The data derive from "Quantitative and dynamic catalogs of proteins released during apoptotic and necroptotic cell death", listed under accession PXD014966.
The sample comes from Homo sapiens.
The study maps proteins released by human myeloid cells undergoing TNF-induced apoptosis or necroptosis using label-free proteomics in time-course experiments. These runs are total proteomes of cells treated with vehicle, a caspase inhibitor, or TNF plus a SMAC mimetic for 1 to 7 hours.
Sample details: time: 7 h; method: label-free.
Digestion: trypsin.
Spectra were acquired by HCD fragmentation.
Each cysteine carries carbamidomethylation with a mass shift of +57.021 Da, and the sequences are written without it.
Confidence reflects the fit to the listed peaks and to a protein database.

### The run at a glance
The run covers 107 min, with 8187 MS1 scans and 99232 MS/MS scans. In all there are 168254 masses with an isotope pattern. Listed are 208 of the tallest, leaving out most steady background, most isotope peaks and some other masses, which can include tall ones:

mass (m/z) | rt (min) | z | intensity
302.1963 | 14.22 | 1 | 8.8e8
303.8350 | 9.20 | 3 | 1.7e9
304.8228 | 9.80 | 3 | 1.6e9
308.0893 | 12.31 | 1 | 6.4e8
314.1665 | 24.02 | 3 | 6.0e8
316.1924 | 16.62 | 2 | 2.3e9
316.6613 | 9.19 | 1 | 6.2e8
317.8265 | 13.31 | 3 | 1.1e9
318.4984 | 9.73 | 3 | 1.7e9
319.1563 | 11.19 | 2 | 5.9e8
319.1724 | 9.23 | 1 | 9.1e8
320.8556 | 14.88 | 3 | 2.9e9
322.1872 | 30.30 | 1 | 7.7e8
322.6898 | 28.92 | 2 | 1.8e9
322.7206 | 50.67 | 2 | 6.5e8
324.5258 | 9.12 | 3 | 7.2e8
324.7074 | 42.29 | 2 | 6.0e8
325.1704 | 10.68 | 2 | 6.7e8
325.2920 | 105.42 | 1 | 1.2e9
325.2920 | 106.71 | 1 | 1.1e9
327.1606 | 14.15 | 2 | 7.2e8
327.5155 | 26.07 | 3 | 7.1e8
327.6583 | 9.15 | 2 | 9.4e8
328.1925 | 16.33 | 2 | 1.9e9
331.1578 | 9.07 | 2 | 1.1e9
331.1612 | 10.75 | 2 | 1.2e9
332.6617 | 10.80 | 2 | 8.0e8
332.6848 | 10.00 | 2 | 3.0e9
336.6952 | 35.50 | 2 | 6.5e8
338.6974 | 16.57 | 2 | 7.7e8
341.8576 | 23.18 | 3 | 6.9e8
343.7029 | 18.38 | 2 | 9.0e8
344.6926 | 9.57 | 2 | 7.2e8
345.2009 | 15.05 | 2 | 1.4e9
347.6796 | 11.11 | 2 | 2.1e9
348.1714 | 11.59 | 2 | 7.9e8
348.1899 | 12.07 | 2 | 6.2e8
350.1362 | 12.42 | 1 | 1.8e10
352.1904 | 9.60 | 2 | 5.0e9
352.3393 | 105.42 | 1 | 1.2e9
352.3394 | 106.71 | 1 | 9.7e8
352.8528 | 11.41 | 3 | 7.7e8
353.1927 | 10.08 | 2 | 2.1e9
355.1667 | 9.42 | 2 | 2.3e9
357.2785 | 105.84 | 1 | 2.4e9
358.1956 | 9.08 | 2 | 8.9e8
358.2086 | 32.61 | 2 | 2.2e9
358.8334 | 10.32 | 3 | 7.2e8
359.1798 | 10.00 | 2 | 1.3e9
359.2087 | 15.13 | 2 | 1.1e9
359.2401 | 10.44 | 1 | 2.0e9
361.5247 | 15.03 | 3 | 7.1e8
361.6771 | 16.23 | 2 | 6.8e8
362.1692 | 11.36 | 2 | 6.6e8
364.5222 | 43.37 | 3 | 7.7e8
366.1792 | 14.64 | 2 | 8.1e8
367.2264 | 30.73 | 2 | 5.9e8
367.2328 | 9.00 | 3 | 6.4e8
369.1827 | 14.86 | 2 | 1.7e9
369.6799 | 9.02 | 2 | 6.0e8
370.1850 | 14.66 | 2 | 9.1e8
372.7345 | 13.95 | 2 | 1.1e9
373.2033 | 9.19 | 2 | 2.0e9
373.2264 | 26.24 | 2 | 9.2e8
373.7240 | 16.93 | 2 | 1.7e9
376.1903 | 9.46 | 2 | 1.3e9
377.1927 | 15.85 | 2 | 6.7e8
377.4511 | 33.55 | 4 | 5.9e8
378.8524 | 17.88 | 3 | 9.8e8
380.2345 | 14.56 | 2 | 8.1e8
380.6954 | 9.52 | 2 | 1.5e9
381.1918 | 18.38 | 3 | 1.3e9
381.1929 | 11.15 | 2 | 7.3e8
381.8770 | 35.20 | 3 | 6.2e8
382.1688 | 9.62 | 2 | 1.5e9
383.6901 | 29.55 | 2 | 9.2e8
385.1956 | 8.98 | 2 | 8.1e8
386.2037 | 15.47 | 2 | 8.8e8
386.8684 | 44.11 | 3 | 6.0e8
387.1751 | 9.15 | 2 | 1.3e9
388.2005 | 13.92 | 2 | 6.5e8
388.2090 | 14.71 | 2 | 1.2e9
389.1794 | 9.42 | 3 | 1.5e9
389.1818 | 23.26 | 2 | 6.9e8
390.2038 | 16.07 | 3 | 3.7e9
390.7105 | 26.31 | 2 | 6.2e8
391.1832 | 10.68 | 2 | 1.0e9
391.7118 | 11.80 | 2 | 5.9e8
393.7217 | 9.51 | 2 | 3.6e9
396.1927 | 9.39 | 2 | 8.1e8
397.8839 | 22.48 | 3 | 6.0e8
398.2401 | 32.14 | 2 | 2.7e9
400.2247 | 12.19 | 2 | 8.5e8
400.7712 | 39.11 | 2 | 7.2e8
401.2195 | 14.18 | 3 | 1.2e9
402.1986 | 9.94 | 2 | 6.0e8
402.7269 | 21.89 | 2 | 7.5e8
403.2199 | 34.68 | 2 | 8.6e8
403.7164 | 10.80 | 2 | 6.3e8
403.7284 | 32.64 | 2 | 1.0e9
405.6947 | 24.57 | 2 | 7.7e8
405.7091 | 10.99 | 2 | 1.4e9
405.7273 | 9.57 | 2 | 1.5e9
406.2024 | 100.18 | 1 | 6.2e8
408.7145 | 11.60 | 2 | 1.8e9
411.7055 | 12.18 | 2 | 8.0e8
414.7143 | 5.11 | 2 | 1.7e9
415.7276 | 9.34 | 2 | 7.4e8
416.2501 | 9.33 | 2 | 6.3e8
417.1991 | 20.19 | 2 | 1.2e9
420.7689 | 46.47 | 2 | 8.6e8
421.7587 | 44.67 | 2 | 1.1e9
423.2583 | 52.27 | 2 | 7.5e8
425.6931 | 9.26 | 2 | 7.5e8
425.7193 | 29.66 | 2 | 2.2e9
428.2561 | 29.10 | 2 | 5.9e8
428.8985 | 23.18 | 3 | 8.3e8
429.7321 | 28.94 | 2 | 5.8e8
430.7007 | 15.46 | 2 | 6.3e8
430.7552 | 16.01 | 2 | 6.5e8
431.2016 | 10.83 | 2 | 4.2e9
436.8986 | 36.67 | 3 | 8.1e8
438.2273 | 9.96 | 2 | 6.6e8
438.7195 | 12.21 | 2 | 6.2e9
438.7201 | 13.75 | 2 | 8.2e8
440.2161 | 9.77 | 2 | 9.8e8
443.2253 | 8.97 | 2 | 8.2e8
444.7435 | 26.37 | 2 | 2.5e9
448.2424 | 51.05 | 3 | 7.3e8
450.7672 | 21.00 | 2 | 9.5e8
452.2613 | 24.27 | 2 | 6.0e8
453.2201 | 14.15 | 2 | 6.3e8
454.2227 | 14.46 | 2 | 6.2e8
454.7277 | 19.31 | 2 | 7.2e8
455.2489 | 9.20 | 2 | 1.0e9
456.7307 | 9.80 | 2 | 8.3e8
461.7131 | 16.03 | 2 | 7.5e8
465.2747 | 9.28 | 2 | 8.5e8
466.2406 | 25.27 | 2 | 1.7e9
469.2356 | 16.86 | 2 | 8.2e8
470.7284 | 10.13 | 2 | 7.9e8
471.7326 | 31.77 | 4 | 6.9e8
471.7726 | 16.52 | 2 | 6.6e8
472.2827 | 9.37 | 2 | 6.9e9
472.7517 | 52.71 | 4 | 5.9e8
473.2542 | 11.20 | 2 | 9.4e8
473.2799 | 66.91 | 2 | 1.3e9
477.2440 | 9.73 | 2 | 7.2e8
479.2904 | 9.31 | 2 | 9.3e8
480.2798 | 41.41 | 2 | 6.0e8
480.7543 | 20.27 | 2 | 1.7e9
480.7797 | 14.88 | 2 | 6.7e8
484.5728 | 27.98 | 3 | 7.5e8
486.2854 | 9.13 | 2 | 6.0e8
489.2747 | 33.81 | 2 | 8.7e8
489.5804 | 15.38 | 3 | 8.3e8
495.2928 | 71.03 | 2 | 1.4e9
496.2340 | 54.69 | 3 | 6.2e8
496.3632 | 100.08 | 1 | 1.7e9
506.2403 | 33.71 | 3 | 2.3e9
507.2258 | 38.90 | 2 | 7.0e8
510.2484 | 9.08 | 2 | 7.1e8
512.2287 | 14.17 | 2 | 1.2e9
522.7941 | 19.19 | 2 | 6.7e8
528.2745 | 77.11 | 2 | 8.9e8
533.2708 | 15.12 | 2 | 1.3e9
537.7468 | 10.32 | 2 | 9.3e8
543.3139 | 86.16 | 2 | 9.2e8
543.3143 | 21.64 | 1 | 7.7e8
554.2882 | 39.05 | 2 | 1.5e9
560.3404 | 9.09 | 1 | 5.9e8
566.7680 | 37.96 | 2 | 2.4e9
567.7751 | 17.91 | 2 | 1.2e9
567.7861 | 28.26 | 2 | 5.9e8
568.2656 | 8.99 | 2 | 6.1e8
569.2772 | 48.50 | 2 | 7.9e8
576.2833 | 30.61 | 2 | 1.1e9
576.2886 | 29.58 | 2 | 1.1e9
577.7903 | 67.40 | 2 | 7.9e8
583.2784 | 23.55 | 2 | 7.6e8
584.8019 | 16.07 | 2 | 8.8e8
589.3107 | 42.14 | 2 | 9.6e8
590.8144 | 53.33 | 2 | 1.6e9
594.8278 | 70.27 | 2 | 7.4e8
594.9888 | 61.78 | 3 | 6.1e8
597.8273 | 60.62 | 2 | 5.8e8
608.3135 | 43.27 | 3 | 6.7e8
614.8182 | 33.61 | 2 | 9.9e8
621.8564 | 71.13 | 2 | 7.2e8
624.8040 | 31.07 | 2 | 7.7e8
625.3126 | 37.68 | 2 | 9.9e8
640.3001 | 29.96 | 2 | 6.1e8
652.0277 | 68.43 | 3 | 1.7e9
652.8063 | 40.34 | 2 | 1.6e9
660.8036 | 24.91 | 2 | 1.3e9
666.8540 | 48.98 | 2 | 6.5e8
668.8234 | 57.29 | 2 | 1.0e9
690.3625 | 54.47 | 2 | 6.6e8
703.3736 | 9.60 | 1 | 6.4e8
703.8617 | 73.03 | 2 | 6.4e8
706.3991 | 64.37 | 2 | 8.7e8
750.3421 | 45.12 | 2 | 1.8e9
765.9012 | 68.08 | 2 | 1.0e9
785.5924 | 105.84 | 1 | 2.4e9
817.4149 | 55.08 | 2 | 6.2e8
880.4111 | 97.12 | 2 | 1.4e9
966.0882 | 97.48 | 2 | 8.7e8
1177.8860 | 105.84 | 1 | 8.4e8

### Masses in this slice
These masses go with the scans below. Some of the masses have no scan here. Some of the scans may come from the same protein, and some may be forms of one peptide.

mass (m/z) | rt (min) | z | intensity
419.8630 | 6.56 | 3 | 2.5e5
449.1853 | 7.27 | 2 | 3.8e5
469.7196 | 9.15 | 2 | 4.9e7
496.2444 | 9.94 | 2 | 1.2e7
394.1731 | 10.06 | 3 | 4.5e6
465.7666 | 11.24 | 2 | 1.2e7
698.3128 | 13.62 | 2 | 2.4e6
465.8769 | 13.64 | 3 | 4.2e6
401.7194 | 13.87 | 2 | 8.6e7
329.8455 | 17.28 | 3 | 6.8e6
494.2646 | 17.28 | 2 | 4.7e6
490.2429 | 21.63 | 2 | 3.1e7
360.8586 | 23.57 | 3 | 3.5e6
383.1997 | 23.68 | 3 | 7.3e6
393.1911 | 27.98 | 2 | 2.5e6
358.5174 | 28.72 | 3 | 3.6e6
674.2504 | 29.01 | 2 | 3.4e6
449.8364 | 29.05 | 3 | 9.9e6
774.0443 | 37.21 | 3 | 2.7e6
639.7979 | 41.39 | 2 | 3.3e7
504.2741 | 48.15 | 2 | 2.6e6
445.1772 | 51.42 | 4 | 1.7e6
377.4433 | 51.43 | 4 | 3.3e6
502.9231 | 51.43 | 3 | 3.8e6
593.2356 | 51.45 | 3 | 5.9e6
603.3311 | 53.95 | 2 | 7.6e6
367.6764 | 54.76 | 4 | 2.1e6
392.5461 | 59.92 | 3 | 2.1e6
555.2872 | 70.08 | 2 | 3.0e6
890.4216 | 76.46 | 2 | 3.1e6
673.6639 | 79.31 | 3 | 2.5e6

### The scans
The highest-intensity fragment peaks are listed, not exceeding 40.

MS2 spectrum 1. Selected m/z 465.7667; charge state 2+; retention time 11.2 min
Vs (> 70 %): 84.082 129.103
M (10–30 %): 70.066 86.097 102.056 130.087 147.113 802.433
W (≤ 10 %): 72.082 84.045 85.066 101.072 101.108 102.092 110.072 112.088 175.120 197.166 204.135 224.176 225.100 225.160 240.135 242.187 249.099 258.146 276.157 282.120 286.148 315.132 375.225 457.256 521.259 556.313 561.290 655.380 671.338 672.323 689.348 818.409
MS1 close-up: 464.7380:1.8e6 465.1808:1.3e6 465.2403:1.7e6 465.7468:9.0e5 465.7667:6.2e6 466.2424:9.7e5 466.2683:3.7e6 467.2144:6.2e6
Interpreted peaks: 72.082 immonium V, 84.045 immonium E-H2O, 84.082 immonium K-NH3, 86.097 immonium L/I, 101.072 immonium Q, 101.108 a1, 102.056 immonium E, 129.103 y1-H2O, 130.087 y1-NH3, 147.113 y1, 224.176 b2-H2O, 225.160 b2-NH3, 242.187 b2, 258.146 y2-H2O, 276.157 y2, 315.132 internal-QGE, 375.225 y3, 457.256 precursor-NH3(2+), 556.313 b5, 561.290 y5, 655.380 b6, 671.338 y6-H2O, 672.323 y6-NH3, 689.348 y6, 802.433 y7
Call: KLQGEVEK [0.99]
Protein: Prefoldin subunit 6 (PFDN6, O15212)

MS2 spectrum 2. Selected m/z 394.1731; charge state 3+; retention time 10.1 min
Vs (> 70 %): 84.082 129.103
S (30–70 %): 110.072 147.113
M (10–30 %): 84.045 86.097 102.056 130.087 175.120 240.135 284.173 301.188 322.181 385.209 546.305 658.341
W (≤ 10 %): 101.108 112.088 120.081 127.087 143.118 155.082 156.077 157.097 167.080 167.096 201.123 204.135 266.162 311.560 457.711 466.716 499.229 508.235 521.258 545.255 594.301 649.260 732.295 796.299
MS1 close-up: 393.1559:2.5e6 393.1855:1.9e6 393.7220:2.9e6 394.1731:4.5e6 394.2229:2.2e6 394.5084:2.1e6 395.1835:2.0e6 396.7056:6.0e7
Interpreted peaks: 84.082 immonium K-NH3, 101.108 immonium K, 110.072 immonium H, 112.088 immonium R-NH3, 120.081 immonium F, 129.103 y1-H2O, 130.087 y1-NH3, 147.113 y1, 266.162 y2-H2O, 284.173 y2, 457.711 y7-H2O(2+), 466.716 y7(2+)
Call: TM[Oxidation]DRFDDHK [0.90]
Protein: V-type proton ATPase subunit S1 (ATP6AP1, Q15904)

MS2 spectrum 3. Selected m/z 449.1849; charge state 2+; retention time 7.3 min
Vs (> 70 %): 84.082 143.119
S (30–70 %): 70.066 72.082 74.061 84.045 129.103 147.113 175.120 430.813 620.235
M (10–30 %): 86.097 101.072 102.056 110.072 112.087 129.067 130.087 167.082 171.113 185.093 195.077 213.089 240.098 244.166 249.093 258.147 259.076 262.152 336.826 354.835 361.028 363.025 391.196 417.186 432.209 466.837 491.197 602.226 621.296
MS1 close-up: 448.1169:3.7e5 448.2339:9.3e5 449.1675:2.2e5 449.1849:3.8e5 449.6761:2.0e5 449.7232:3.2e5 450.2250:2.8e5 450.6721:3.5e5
Interpreted peaks: 74.061 immonium T, 84.045 immonium E-H2O, 102.056 immonium E, 112.087 immonium R-NH3, 175.120 y1, 249.093 a2, 259.076 b2-H2O, 262.152 y2, 391.196 y3, 417.186 precursor-CH4SO(2+), 621.296 y5
Call: M[Oxidation]ETEESR [0.90]
Protein: GTP-binding protein 4 (GTPBP4, Q9BZE4)

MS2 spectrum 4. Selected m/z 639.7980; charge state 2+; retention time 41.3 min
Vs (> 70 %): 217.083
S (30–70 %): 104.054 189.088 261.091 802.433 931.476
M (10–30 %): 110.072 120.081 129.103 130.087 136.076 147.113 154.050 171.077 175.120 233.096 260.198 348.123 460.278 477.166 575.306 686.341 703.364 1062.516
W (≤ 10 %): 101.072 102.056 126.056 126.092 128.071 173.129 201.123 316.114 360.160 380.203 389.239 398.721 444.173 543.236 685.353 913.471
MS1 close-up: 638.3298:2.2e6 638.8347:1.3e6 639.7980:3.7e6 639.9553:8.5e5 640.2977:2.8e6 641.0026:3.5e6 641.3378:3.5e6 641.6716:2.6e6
Interpreted peaks: 101.072 immonium Q, 102.056 immonium E, 104.054 immonium M, 129.103 y1-H2O, 130.087 y1-NH3, 147.113 y1, 189.088 a2, 217.083 b2, 233.096 internal-EM-CO, 260.198 y2, 261.091 internal-EM, 316.114 internal-DAE, 348.123 b3, 360.160 internal-MEV, 389.239 y3, 444.173 internal-QDAE, 460.278 y4, 477.166 b4, 575.306 y5, 685.353 y6-H2O, 686.341 y6-NH3, 703.364 y6, 802.433 y7, 913.471 y8-H2O, 931.476 y8, 1062.516 y9
Call: SEMEVQDAELK [0.99]
Protein: Proliferation-associated protein 2G4 (PA2G4, Q9UQ80)

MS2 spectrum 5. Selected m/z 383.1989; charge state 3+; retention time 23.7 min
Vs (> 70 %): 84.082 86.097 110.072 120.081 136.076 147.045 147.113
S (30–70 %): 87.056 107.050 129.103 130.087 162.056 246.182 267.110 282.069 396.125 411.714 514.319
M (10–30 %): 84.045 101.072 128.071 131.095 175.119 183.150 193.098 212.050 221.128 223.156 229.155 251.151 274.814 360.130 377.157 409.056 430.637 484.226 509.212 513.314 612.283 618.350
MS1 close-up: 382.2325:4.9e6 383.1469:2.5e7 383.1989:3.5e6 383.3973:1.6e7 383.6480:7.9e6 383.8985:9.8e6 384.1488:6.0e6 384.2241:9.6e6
Interpreted peaks: 84.045 immonium E-H2O, 86.097 immonium L/I, 101.072 immonium Q, 110.072 immonium H, 175.119 y1, 274.814 y7(3+), 411.714 y7(2+), 484.226 y4, 612.283 y5
Call: EPVPLQHGDR [0.90]
Protein: Deubiquitinating protein VCPIP1 (VCPIP1, Q96JH7)

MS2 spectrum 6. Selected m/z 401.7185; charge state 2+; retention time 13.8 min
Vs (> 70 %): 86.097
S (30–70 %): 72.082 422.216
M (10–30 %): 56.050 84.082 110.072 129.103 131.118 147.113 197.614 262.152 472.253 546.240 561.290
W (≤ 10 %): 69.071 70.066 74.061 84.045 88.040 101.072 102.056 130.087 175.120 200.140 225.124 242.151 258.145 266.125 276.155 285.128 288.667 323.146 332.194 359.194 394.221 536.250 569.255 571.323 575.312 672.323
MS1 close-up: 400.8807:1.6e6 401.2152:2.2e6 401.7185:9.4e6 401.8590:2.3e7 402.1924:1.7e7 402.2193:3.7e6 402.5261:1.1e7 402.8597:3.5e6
Relative to scan 1, the neutral mass is about 128.10 Da lighter. The peaks in common include scan 1's y1, y2 and y5.
Interpreted peaks: 72.082 immonium V, 84.045 immonium E-H2O, 84.082 immonium K-NH3, 86.097 immonium L/I, 101.072 immonium Q, 102.056 immonium E, 129.103 y1-H2O, 130.087 y1-NH3, 147.113 y1, 225.124 b2-NH3, 242.151 b2, 258.145 y2-H2O, 276.155 y2, 561.290 y5, 672.323 y6-NH3
Call: LQGEVEK [0.90]
Protein: Prefoldin subunit 6 (PFDN6, O15212)

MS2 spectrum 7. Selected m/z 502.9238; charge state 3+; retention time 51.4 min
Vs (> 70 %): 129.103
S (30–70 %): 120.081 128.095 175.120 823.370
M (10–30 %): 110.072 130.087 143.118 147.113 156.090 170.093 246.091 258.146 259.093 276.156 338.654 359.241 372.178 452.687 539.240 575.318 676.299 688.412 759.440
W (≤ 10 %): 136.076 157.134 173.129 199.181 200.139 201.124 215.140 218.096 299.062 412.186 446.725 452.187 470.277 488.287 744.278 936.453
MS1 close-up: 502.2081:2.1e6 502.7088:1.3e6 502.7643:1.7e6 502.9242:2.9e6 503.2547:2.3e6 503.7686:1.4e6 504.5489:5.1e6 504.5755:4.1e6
Interpreted peaks: 110.072 immonium H, 120.081 immonium F, 156.090 b3-H2O(2+), 175.120 y1, 200.139 b2, 338.654 y5(2+), 372.178 internal-EEL, 412.186 y6(2+), 539.240 y4, 676.299 y5, 823.370 y6, 936.453 y7
Call: AKEELIFHCGFR [0.99]
Protein: Pre-rRNA-processing protein TSR1 homolog (TSR1, Q2NL82)

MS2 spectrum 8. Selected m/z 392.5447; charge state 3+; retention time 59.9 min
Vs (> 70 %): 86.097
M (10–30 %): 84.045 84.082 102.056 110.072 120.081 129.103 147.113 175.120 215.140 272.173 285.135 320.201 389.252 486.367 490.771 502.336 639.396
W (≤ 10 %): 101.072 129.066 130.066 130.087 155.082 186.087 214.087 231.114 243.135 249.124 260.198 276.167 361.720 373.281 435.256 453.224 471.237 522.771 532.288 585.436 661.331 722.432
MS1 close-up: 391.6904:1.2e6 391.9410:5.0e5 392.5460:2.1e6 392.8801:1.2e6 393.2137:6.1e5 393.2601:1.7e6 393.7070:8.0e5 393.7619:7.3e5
Interpreted peaks: 84.045 immonium E-H2O, 86.097 immonium L/I, 102.056 immonium E, 110.072 immonium H, 120.081 immonium F, 175.120 y1, 215.140 a2, 243.135 b2, 276.167 y2, 320.201 y5(2+), 389.252 y3, 502.336 y4, 522.771 y8-H2O(2+), 639.396 y5, 722.432 y6-CH4SO
Call: LEFM[Oxidation]HILTR [0.99]
Protein: Caspase-3 (CASP3, P42574)

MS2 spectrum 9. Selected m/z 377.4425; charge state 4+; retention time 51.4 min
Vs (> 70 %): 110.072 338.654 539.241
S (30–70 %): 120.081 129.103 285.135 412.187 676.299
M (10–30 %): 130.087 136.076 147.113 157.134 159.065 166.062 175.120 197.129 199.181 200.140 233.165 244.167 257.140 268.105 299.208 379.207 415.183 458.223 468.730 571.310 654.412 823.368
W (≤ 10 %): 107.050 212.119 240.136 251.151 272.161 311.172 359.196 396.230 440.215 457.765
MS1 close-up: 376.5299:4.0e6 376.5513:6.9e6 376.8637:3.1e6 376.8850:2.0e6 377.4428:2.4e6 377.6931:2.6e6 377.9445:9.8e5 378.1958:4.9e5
Same neutral mass as scan 7, in a different charge state and at about the same time. Recurring here: that scan's b2, y1, y4, y5, y5(2+), y6 and y6(2+).
Interpreted peaks: 110.072 immonium H, 120.081 immonium F, 175.120 y1, 200.140 b2, 257.140 internal-FH-CO, 285.135 internal-FH, 311.172 b3-H2O, 338.654 y5(2+), 379.207 y3, 412.187 y6(2+), 440.215 b4-H2O, 458.223 b4, 468.730 y7(2+), 539.241 y4, 571.310 b5, 676.299 y5, 823.368 y6
Call: AKEELIFHCGFR [0.99]
Protein: Pre-rRNA-processing protein TSR1 homolog (TSR1, Q2NL82)

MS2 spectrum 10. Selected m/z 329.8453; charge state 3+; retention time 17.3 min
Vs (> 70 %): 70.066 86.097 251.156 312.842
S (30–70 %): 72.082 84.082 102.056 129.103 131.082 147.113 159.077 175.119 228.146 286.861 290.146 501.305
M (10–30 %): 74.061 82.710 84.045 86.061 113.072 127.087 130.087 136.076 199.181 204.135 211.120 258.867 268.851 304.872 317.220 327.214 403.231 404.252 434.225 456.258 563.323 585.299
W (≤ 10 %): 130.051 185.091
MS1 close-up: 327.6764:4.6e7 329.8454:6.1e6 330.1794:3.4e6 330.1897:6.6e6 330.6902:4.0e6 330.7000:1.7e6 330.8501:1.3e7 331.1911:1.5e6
Interpreted peaks: 72.082 immonium V, 84.045 immonium E-H2O, 86.097 immonium L/I, 102.056 immonium E, 175.119 y1, 211.120 b2-NH3, 228.146 b2, 290.146 y2, 327.214 b3, 403.231 y3, 456.258 b4, 585.299 b5
Call: ARVEELDR [0.99]
Protein: Structural maintenance of chromosomes protein 3 (SMC3, Q9UQE7)

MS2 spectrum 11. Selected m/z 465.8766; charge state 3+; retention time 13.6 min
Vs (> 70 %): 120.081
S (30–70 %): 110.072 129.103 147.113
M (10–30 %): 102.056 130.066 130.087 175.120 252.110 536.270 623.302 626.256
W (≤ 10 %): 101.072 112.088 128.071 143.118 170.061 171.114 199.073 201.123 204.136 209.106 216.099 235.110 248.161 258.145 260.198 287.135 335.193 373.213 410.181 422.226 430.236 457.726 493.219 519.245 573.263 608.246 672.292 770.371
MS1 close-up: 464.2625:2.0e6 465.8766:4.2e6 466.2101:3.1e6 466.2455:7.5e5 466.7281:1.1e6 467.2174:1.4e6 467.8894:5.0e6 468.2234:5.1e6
Interpreted peaks: 110.072 immonium H, 120.081 immonium F, 129.103 y1-H2O, 130.087 y1-NH3, 147.113 y1, 216.099 internal-NT, 235.110 internal-FS, 248.161 y2, 252.110 b2, 335.193 y3, 410.181 b4, 422.226 y4, 493.219 b5-H2O, 519.245 y5-NH3, 536.270 y5, 608.246 b6-H2O, 623.302 y6, 626.256 b6, 770.371 y7
Call: HNTGTDFSNSSTK [0.99]
Protein: Deubiquitinating protein VCPIP1 (VCPIP1, Q96JH7)

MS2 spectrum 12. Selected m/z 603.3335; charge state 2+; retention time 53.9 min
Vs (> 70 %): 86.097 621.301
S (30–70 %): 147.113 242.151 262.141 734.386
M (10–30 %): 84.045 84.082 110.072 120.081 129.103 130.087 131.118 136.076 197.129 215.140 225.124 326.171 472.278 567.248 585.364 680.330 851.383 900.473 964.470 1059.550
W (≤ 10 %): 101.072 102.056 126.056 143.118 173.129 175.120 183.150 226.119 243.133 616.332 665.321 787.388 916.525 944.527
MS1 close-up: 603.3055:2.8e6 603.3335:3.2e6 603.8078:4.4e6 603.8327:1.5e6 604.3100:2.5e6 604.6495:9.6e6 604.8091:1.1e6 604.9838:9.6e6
Interpreted peaks: 84.082 immonium K-NH3, 86.097 immonium L/I, 129.103 y1-H2O, 130.087 y1-NH3, 136.076 immonium Y, 147.113 y1, 262.141 y2, 326.171 internal-DIP, 472.278 y4, 585.364 y5, 621.301 b5, 734.386 b6, 916.525 a8, 944.527 b8, 1059.550 b9
Call: RYSVDIPLDK [0.65]
Protein: Large ribosomal subunit protein eL27 (RPL27, P61353), if the peptide is right

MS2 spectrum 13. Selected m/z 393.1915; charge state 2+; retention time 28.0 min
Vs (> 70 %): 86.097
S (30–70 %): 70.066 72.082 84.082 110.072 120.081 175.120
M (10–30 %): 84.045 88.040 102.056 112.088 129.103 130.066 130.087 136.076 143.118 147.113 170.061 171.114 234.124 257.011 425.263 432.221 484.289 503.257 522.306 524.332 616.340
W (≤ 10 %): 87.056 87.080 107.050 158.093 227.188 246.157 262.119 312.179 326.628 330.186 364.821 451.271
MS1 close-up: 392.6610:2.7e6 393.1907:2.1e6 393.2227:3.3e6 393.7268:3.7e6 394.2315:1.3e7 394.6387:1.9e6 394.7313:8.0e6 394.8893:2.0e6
Interpreted peaks: 84.045 a1, 86.097 immonium L/I, 102.056 immonium E, 112.088 immonium R-NH3, 158.093 y1-NH3, 175.120 y1, 246.157 y2, 432.221 y4
Call: [Gln->pyro-Glu]-QELGEAR [0.90]
Protein: Prefoldin subunit 6 (PFDN6, O15212)

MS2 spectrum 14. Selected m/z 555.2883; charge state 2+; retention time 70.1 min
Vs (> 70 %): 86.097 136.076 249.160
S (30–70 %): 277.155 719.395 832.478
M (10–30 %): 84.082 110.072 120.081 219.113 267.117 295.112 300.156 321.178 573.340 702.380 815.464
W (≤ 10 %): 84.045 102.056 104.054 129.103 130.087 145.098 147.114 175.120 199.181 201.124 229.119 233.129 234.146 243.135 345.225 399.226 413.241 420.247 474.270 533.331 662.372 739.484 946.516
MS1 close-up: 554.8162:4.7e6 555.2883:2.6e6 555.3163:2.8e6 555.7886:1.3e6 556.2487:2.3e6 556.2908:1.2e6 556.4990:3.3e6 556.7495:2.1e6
Interpreted peaks: 84.045 immonium E-H2O, 86.097 immonium L/I, 102.056 immonium E, 104.054 immonium M, 136.076 immonium Y, 175.120 y1, 201.124 internal-EV-CO, 229.119 internal-EV, 243.135 internal-LE, 267.117 a2, 295.112 b2, 300.156 internal-EIG, 345.225 y3, 399.226 y7-H2O(2+), 474.270 y4, 573.340 y5, 702.380 y6, 815.464 y7, 946.516 y8
Call: YMLEVEIGR [0.99]
Protein: Cystatin-F (CST7, O76096)
Further peaks fit a co-eluting peptide: YLIGELVSSK [z=2] - 147.114 y1, 234.146 y2, 277.155 b2, 321.178 y3, 420.247 y4, 533.331 y5, 662.372 y6, 719.395 y7, 832.478 y8

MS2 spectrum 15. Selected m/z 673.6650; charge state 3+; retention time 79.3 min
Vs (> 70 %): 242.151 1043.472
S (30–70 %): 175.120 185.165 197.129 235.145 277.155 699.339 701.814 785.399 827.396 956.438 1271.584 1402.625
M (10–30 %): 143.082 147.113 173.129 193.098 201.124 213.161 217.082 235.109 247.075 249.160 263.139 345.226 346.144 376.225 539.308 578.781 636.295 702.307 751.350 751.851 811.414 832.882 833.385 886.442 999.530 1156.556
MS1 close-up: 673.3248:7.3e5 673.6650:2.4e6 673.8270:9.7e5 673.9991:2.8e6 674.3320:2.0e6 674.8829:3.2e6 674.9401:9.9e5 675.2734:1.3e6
Interpreted peaks: 143.082 b2, 173.129 internal-LS-CO, 175.120 y1, 185.165 internal-VL-CO, 201.124 internal-LS, 213.161 internal-VL, 217.082 internal-SE, 235.145 internal-YV-CO, 242.151 b3, 247.075 internal-MD, 249.160 internal-LY-CO, 263.139 internal-YV, 277.155 internal-LY, 345.226 y3, 346.144 internal-VMD, 376.225 internal-VLY, 539.308 y5, 578.781 y10(2+), 636.295 y11(2+), 699.339 y6, 701.814 y12(2+), 751.350 y13(2+), 751.851 y13(2+) iso1, 827.396 y7, 832.882 y14(2+), 833.385 y14(2+) iso1, 956.438 y8, 1043.472 y9, 1156.556 y10, 1271.584 y11, 1402.625 y12
Call: AAVLYVMDLSEQCGHGLR [0.99]
Protein: GTP-binding protein 4 (GTPBP4, Q9BZE4)

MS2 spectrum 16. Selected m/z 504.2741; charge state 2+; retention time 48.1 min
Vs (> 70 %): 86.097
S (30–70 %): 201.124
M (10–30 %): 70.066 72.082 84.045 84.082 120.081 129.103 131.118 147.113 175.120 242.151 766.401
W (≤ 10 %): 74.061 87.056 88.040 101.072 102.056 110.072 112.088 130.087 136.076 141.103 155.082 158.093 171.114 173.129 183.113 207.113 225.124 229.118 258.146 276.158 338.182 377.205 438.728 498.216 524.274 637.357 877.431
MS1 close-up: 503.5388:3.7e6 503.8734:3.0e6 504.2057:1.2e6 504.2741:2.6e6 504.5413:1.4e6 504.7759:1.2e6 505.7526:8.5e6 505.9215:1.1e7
Interpreted peaks: 74.061 immonium T, 84.045 immonium E-H2O, 84.082 immonium K-NH3, 86.097 immonium L/I, 101.072 immonium Q, 102.056 immonium E, 120.081 immonium F, 129.103 y1-H2O, 130.087 y1-NH3, 147.113 y1, 225.124 b2-NH3, 242.151 b2, 258.146 y2-H2O, 276.158 y2, 377.205 y3, 438.728 y7-H2O(2+), 524.274 y4, 637.357 y5, 766.401 y6, 877.431 y7-NH3
Call: LQEIFTEK [0.99]
Protein: Syntaxin-18 (STX18, Q9P2W9)

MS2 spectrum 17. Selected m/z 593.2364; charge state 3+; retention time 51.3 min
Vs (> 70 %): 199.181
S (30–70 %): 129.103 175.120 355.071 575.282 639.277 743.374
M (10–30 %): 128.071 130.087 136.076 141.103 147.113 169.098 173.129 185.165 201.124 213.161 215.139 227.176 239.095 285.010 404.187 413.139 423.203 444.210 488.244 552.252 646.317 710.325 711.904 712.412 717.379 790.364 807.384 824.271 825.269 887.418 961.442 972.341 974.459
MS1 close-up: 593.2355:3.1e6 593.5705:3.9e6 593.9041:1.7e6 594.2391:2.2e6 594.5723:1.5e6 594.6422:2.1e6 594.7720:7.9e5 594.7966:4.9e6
Interpreted peaks: 175.120 y1, 199.181 a2, 227.176 b2, 404.187 y7(2+), 423.203 y3, 488.244 y4-CH4SO, 552.252 y4, 575.282 y5-CH4SO, 639.277 y5, 646.317 y6-CH4SO, 710.325 y6, 743.374 y7-CH4SO, 824.271 b7
Call: ILDQGEDFPASEM[Oxidation]TR and an iron(III) ion in place of three protons (+52.911 Da), position not fixed by the fragments [0.90]
Protein: Endoplasmic reticulum resident protein 29 (ERP29, P30040)

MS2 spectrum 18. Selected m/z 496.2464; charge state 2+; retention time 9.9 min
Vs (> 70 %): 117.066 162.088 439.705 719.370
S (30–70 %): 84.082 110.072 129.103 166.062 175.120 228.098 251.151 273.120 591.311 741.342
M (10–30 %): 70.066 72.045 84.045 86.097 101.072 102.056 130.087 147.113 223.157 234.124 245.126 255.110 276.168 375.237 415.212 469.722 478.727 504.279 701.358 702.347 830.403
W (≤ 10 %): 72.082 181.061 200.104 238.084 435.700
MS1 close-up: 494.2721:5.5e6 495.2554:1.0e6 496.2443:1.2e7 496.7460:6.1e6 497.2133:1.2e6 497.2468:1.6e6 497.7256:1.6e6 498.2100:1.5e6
Interpreted peaks: 84.045 immonium E-H2O, 84.082 immonium K-NH3, 86.097 immonium L/I, 102.056 immonium E, 110.072 immonium H, 129.103 y1-H2O, 130.087 y1-NH3, 147.113 y1, 223.157 a2, 251.151 b2, 439.705 y8(2+), 741.342 y7
Call: IHGAYSSEK [0.90]
Protein: Guanine nucleotide-binding protein-like 1 (GNL1, P36915)

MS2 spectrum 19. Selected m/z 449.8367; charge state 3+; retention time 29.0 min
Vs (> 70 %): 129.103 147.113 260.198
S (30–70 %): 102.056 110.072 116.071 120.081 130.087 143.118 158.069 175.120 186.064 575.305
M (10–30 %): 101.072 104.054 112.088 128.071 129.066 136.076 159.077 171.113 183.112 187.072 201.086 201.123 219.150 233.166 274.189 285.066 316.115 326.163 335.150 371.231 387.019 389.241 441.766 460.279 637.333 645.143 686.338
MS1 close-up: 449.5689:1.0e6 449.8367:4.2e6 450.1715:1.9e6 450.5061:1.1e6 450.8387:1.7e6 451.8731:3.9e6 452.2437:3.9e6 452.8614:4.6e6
Compared with scan 4, the neutral mass is about 68.91 Da heavier. Shared peaks include scan 4's y1, y2, y3, y4 and y5.
Interpreted peaks: 101.072 immonium Q, 102.056 immonium E, 104.054 immonium M, 129.103 y1-H2O, 130.087 y1-NH3, 147.113 y1, 260.198 y2, 316.115 internal-DAE, 371.231 y3-H2O, 389.241 y3, 460.279 y4, 575.305 y5, 645.143 b5, 686.338 y6-NH3
Call: SEM[Oxidation]EVQDAELK with an iron(III) ion in place of three protons (+52.911 Da); the site is not settled [0.90]
Protein: Proliferation-associated protein 2G4 (PA2G4, Q9UQ80)

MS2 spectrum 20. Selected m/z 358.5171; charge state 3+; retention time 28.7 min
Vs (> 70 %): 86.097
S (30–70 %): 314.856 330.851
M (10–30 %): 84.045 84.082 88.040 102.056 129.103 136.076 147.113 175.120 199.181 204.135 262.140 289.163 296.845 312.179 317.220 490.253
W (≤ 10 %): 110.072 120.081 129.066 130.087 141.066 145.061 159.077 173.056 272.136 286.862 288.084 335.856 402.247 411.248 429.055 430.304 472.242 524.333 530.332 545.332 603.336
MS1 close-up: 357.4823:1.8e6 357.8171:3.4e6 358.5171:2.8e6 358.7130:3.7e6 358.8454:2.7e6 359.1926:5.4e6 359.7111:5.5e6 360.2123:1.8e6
Interpreted peaks: 84.045 immonium E-H2O, 86.097 immonium L/I, 102.056 a1, 110.072 immonium H, 136.076 immonium Y, 175.120 y1, 312.179 y2, 411.248 y3, 524.333 y4
Call: EQYELVHR [0.80]
Protein: Tyrosine-protein phosphatase non-receptor type 12 (PTPN12, Q05209), if the peptide is right
Further peaks fit a co-eluting peptide: DGDILGK [z=2] - 147.113 y1, 173.056 b2, 204.135 y2, 288.084 b3, 317.220 y3, 430.304 y4, 545.332 y5

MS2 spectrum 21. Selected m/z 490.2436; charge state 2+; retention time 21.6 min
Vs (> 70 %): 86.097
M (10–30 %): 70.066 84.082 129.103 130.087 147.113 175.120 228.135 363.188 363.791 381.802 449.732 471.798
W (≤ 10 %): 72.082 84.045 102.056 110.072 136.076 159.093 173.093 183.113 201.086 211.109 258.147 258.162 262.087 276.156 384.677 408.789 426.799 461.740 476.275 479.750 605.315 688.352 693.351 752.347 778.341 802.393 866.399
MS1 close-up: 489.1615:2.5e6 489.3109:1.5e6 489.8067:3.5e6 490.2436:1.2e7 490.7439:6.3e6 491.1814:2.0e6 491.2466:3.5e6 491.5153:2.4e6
Interpreted peaks: 84.045 immonium E-H2O, 84.082 immonium K-NH3, 86.097 immonium L/I, 102.056 immonium E, 129.103 y1-H2O, 130.087 y1-NH3, 147.113 y1, 211.109 b2-NH3, 228.135 b2, 258.147 y2-H2O, 262.087 internal-NM[Oxidation], 276.156 y2, 363.188 y3, 476.275 y4, 605.315 y5, 688.352 y6-CH4SO, 752.347 y6, 802.393 y7-CH4SO, 866.399 y7
Call: LNM[Oxidation]ELSEK [0.99]
Protein: Endoplasmic reticulum resident protein 29 (ERP29, P30040)

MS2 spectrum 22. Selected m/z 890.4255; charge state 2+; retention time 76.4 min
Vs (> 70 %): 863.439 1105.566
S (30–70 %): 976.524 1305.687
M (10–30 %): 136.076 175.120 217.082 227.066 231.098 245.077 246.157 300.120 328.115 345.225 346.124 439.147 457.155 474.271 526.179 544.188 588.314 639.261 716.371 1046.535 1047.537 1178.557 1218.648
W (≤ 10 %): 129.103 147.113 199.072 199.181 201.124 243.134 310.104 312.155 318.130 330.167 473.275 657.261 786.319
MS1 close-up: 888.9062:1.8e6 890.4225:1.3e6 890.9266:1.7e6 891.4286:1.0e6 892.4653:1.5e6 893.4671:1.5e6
Interpreted peaks: 175.120 y1, 201.124 internal-SL, 217.082 a2, 227.066 b2-H2O, 231.098 internal-TE, 243.134 internal-LE, 245.077 b2, 246.157 y2, 312.155 internal-ESL-H2O, 318.130 a3, 328.115 b3-H2O, 330.167 internal-ESL, 345.225 y3, 346.124 b3, 457.155 b4-H2O, 474.271 y4, 544.188 b5-H2O, 588.314 y5, 716.371 y6, 786.319 b7-H2O, 863.439 y7, 976.524 y8, 1105.566 y9, 1218.648 y10, 1305.687 y11
Call: EDTESLEIFQNEVAR [0.99]
Protein: Endoplasmic reticulum resident protein 44 (ERP44, Q9BS26)

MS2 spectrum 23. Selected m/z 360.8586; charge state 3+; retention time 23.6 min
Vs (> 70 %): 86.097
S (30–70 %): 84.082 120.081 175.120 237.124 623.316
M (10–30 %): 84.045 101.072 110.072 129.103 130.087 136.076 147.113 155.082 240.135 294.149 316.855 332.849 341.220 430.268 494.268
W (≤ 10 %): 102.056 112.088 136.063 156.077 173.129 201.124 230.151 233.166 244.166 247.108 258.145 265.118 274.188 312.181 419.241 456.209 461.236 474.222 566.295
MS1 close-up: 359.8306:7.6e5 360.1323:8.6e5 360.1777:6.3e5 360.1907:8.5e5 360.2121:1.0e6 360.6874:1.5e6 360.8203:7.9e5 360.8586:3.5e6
Interpreted peaks: 84.045 immonium E-H2O, 84.082 immonium K-NH3, 86.097 immonium L/I, 102.056 immonium E, 129.103 y1-H2O, 130.087 y1-NH3, 147.113 y1, 230.151 a2, 240.135 b2-H2O, 258.145 b2, 294.149 y2, 430.268 y4-CH4SO, 456.209 b4-H2O, 474.222 b4, 494.268 y4
Call: KEESISLM[Oxidation]K [0.99]
Protein: Structural maintenance of chromosomes protein 3 (SMC3, Q9UQE7)

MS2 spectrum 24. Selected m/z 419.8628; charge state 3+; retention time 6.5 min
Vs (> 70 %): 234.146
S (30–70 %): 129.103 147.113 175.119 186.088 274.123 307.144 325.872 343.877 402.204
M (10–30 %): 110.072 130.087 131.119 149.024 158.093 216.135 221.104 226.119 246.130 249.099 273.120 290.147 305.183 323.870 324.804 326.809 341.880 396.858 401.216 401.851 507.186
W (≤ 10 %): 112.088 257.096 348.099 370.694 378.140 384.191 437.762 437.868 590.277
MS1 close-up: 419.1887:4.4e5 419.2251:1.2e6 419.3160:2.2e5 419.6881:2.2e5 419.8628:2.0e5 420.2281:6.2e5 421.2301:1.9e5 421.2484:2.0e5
Interpreted peaks: none made
Call: unidentified

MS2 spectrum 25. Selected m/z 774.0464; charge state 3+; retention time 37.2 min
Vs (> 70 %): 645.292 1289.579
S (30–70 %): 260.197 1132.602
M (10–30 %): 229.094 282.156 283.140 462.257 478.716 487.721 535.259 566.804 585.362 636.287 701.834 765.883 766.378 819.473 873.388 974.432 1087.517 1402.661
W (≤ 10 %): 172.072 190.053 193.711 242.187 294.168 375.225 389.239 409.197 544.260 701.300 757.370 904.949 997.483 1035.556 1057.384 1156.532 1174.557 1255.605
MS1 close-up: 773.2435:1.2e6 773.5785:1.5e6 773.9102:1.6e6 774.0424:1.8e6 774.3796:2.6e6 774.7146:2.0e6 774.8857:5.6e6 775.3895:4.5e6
Interpreted peaks: 172.072 b2, 229.094 b3, 389.239 y3, 566.804 y10(2+), 585.362 y5, 819.473 y7, 1035.556 y9, 1087.517 b23(2+), 1132.602 y10
Call: GNGVGQSQAGSGSTPSEPHPVLEK [0.90]
Protein: YTH domain-containing family protein 2 (YTHDF2, Q9Y5A9)

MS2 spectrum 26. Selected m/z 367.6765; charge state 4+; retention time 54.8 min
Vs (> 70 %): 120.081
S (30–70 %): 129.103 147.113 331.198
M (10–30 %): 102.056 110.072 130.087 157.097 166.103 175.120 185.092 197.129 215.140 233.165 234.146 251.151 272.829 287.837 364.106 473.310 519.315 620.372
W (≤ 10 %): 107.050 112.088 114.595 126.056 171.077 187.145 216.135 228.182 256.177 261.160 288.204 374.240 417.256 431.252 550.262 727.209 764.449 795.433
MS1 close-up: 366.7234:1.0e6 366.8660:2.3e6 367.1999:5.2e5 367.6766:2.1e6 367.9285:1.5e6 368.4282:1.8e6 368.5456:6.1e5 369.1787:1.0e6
Interpreted peaks: 102.056 immonium E, 112.088 immonium R-NH3, 129.103 y1-H2O, 130.087 y1-NH3, 147.113 y1, 157.097 y3-H2O(2+), 166.103 y3(2+), 216.135 y2-H2O, 228.182 a2, 234.146 y2, 256.177 b2, 331.198 y3, 364.106 b5(2+), 727.209 b5
Call: RVCEEIAIIPSK + an iron(III) ion in place of three protons (+52.911 Da) (site open) [0.40]
Protein: Small ribosomal subunit protein eS17 (RPS17, P08708), if the peptide is right

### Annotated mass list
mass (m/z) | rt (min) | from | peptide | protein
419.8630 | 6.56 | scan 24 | no label | -
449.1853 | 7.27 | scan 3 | M[Oxidation]ETEESR | GTPBP4
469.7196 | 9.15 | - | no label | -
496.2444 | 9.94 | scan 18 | IHGAYSSEK | GNL1
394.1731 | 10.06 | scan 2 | TM[Oxidation]DRFDDHK | ATP6AP1
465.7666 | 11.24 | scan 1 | KLQGEVEK | PFDN6
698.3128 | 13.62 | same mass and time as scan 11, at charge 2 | HNTGTDFSNSSTK | VCPIP1
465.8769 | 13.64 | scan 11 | HNTGTDFSNSSTK | VCPIP1
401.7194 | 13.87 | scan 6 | LQGEVEK | PFDN6
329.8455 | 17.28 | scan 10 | ARVEELDR | SMC3
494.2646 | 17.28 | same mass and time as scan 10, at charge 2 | ARVEELDR | SMC3
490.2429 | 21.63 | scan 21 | LNM[Oxidation]ELSEK | ERP29
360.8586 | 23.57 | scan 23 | KEESISLM[Oxidation]K | SMC3
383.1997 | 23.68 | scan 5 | EPVPLQHGDR | VCPIP1
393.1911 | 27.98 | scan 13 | [Gln->pyro-Glu]-QELGEAR | PFDN6
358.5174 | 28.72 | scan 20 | EQYELVHR (uncertain) | PTPN12, if the peptide is right
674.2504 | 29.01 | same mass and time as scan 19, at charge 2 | SEM[Oxidation]EVQDAELK, carrying an iron(III) ion in place of three protons (+52.911 Da) at an undetermined site | PA2G4
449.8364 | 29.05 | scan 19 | SEM[Oxidation]EVQDAELK, carrying an iron(III) ion in place of three protons (+52.911 Da) at an undetermined site | PA2G4
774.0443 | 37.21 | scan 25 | GNGVGQSQAGSGSTPSEPHPVLEK | YTHDF2
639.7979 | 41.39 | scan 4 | SEMEVQDAELK | PA2G4
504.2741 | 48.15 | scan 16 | LQEIFTEK | STX18
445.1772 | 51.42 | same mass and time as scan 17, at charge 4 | ILDQGEDFPASEM[Oxidation]TR and an iron(III) ion in place of three protons (+52.911 Da), position not fixed by the fragments | ERP29
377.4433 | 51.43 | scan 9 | AKEELIFHCGFR | TSR1
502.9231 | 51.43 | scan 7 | AKEELIFHCGFR | TSR1
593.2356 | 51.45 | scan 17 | ILDQGEDFPASEM[Oxidation]TR with an iron(III) ion in place of three protons (+52.911 Da) (unlocalised) | ERP29
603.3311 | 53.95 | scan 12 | RYSVDIPLDK (uncertain) | RPL27, if the peptide is right
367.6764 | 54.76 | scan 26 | RVCEEIAIIPSK with an iron(III) ion in place of three protons (+52.911 Da) (unlocalised) (only a guess) | RPS17, if the peptide is right
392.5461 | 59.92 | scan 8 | LEFM[Oxidation]HILTR | CASP3
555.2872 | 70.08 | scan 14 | YMLEVEIGR | CST7
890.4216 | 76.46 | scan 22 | EDTESLEIFQNEVAR | ERP44
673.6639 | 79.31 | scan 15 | AAVLYVMDLSEQCGHGLR | GTPBP4

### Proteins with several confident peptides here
- Scans 1, 6 and 13: 3 peptides of Prefoldin subunit 6 (PFDN6, O15212). These scans cover residues 8-15 and 67-73 of its 129 residues.
- Scans 3 and 15: 2 peptides of GTP-binding protein 4 (GTPBP4, Q9BZE4). These scans cover residues 249-266 and 388-394 of its 634 residues.
- Scans 5 and 11: 2 peptides of Deubiquitinating protein VCPIP1 (VCPIP1, Q96JH7). These scans cover residues 836-845 and 1054-1066 of its 1222 residues.
- Scans 10 and 23: 2 peptides of Structural maintenance of chromosomes protein 3 (SMC3, Q9UQE7). These scans cover residues 172-180 and 446-453 of its 1217 residues.
- Scans 17 and 21: 2 peptides of Endoplasmic reticulum resident protein 29 (ERP29, P30040). These scans cover residues 100-107 and 209-223 of its 261 residues.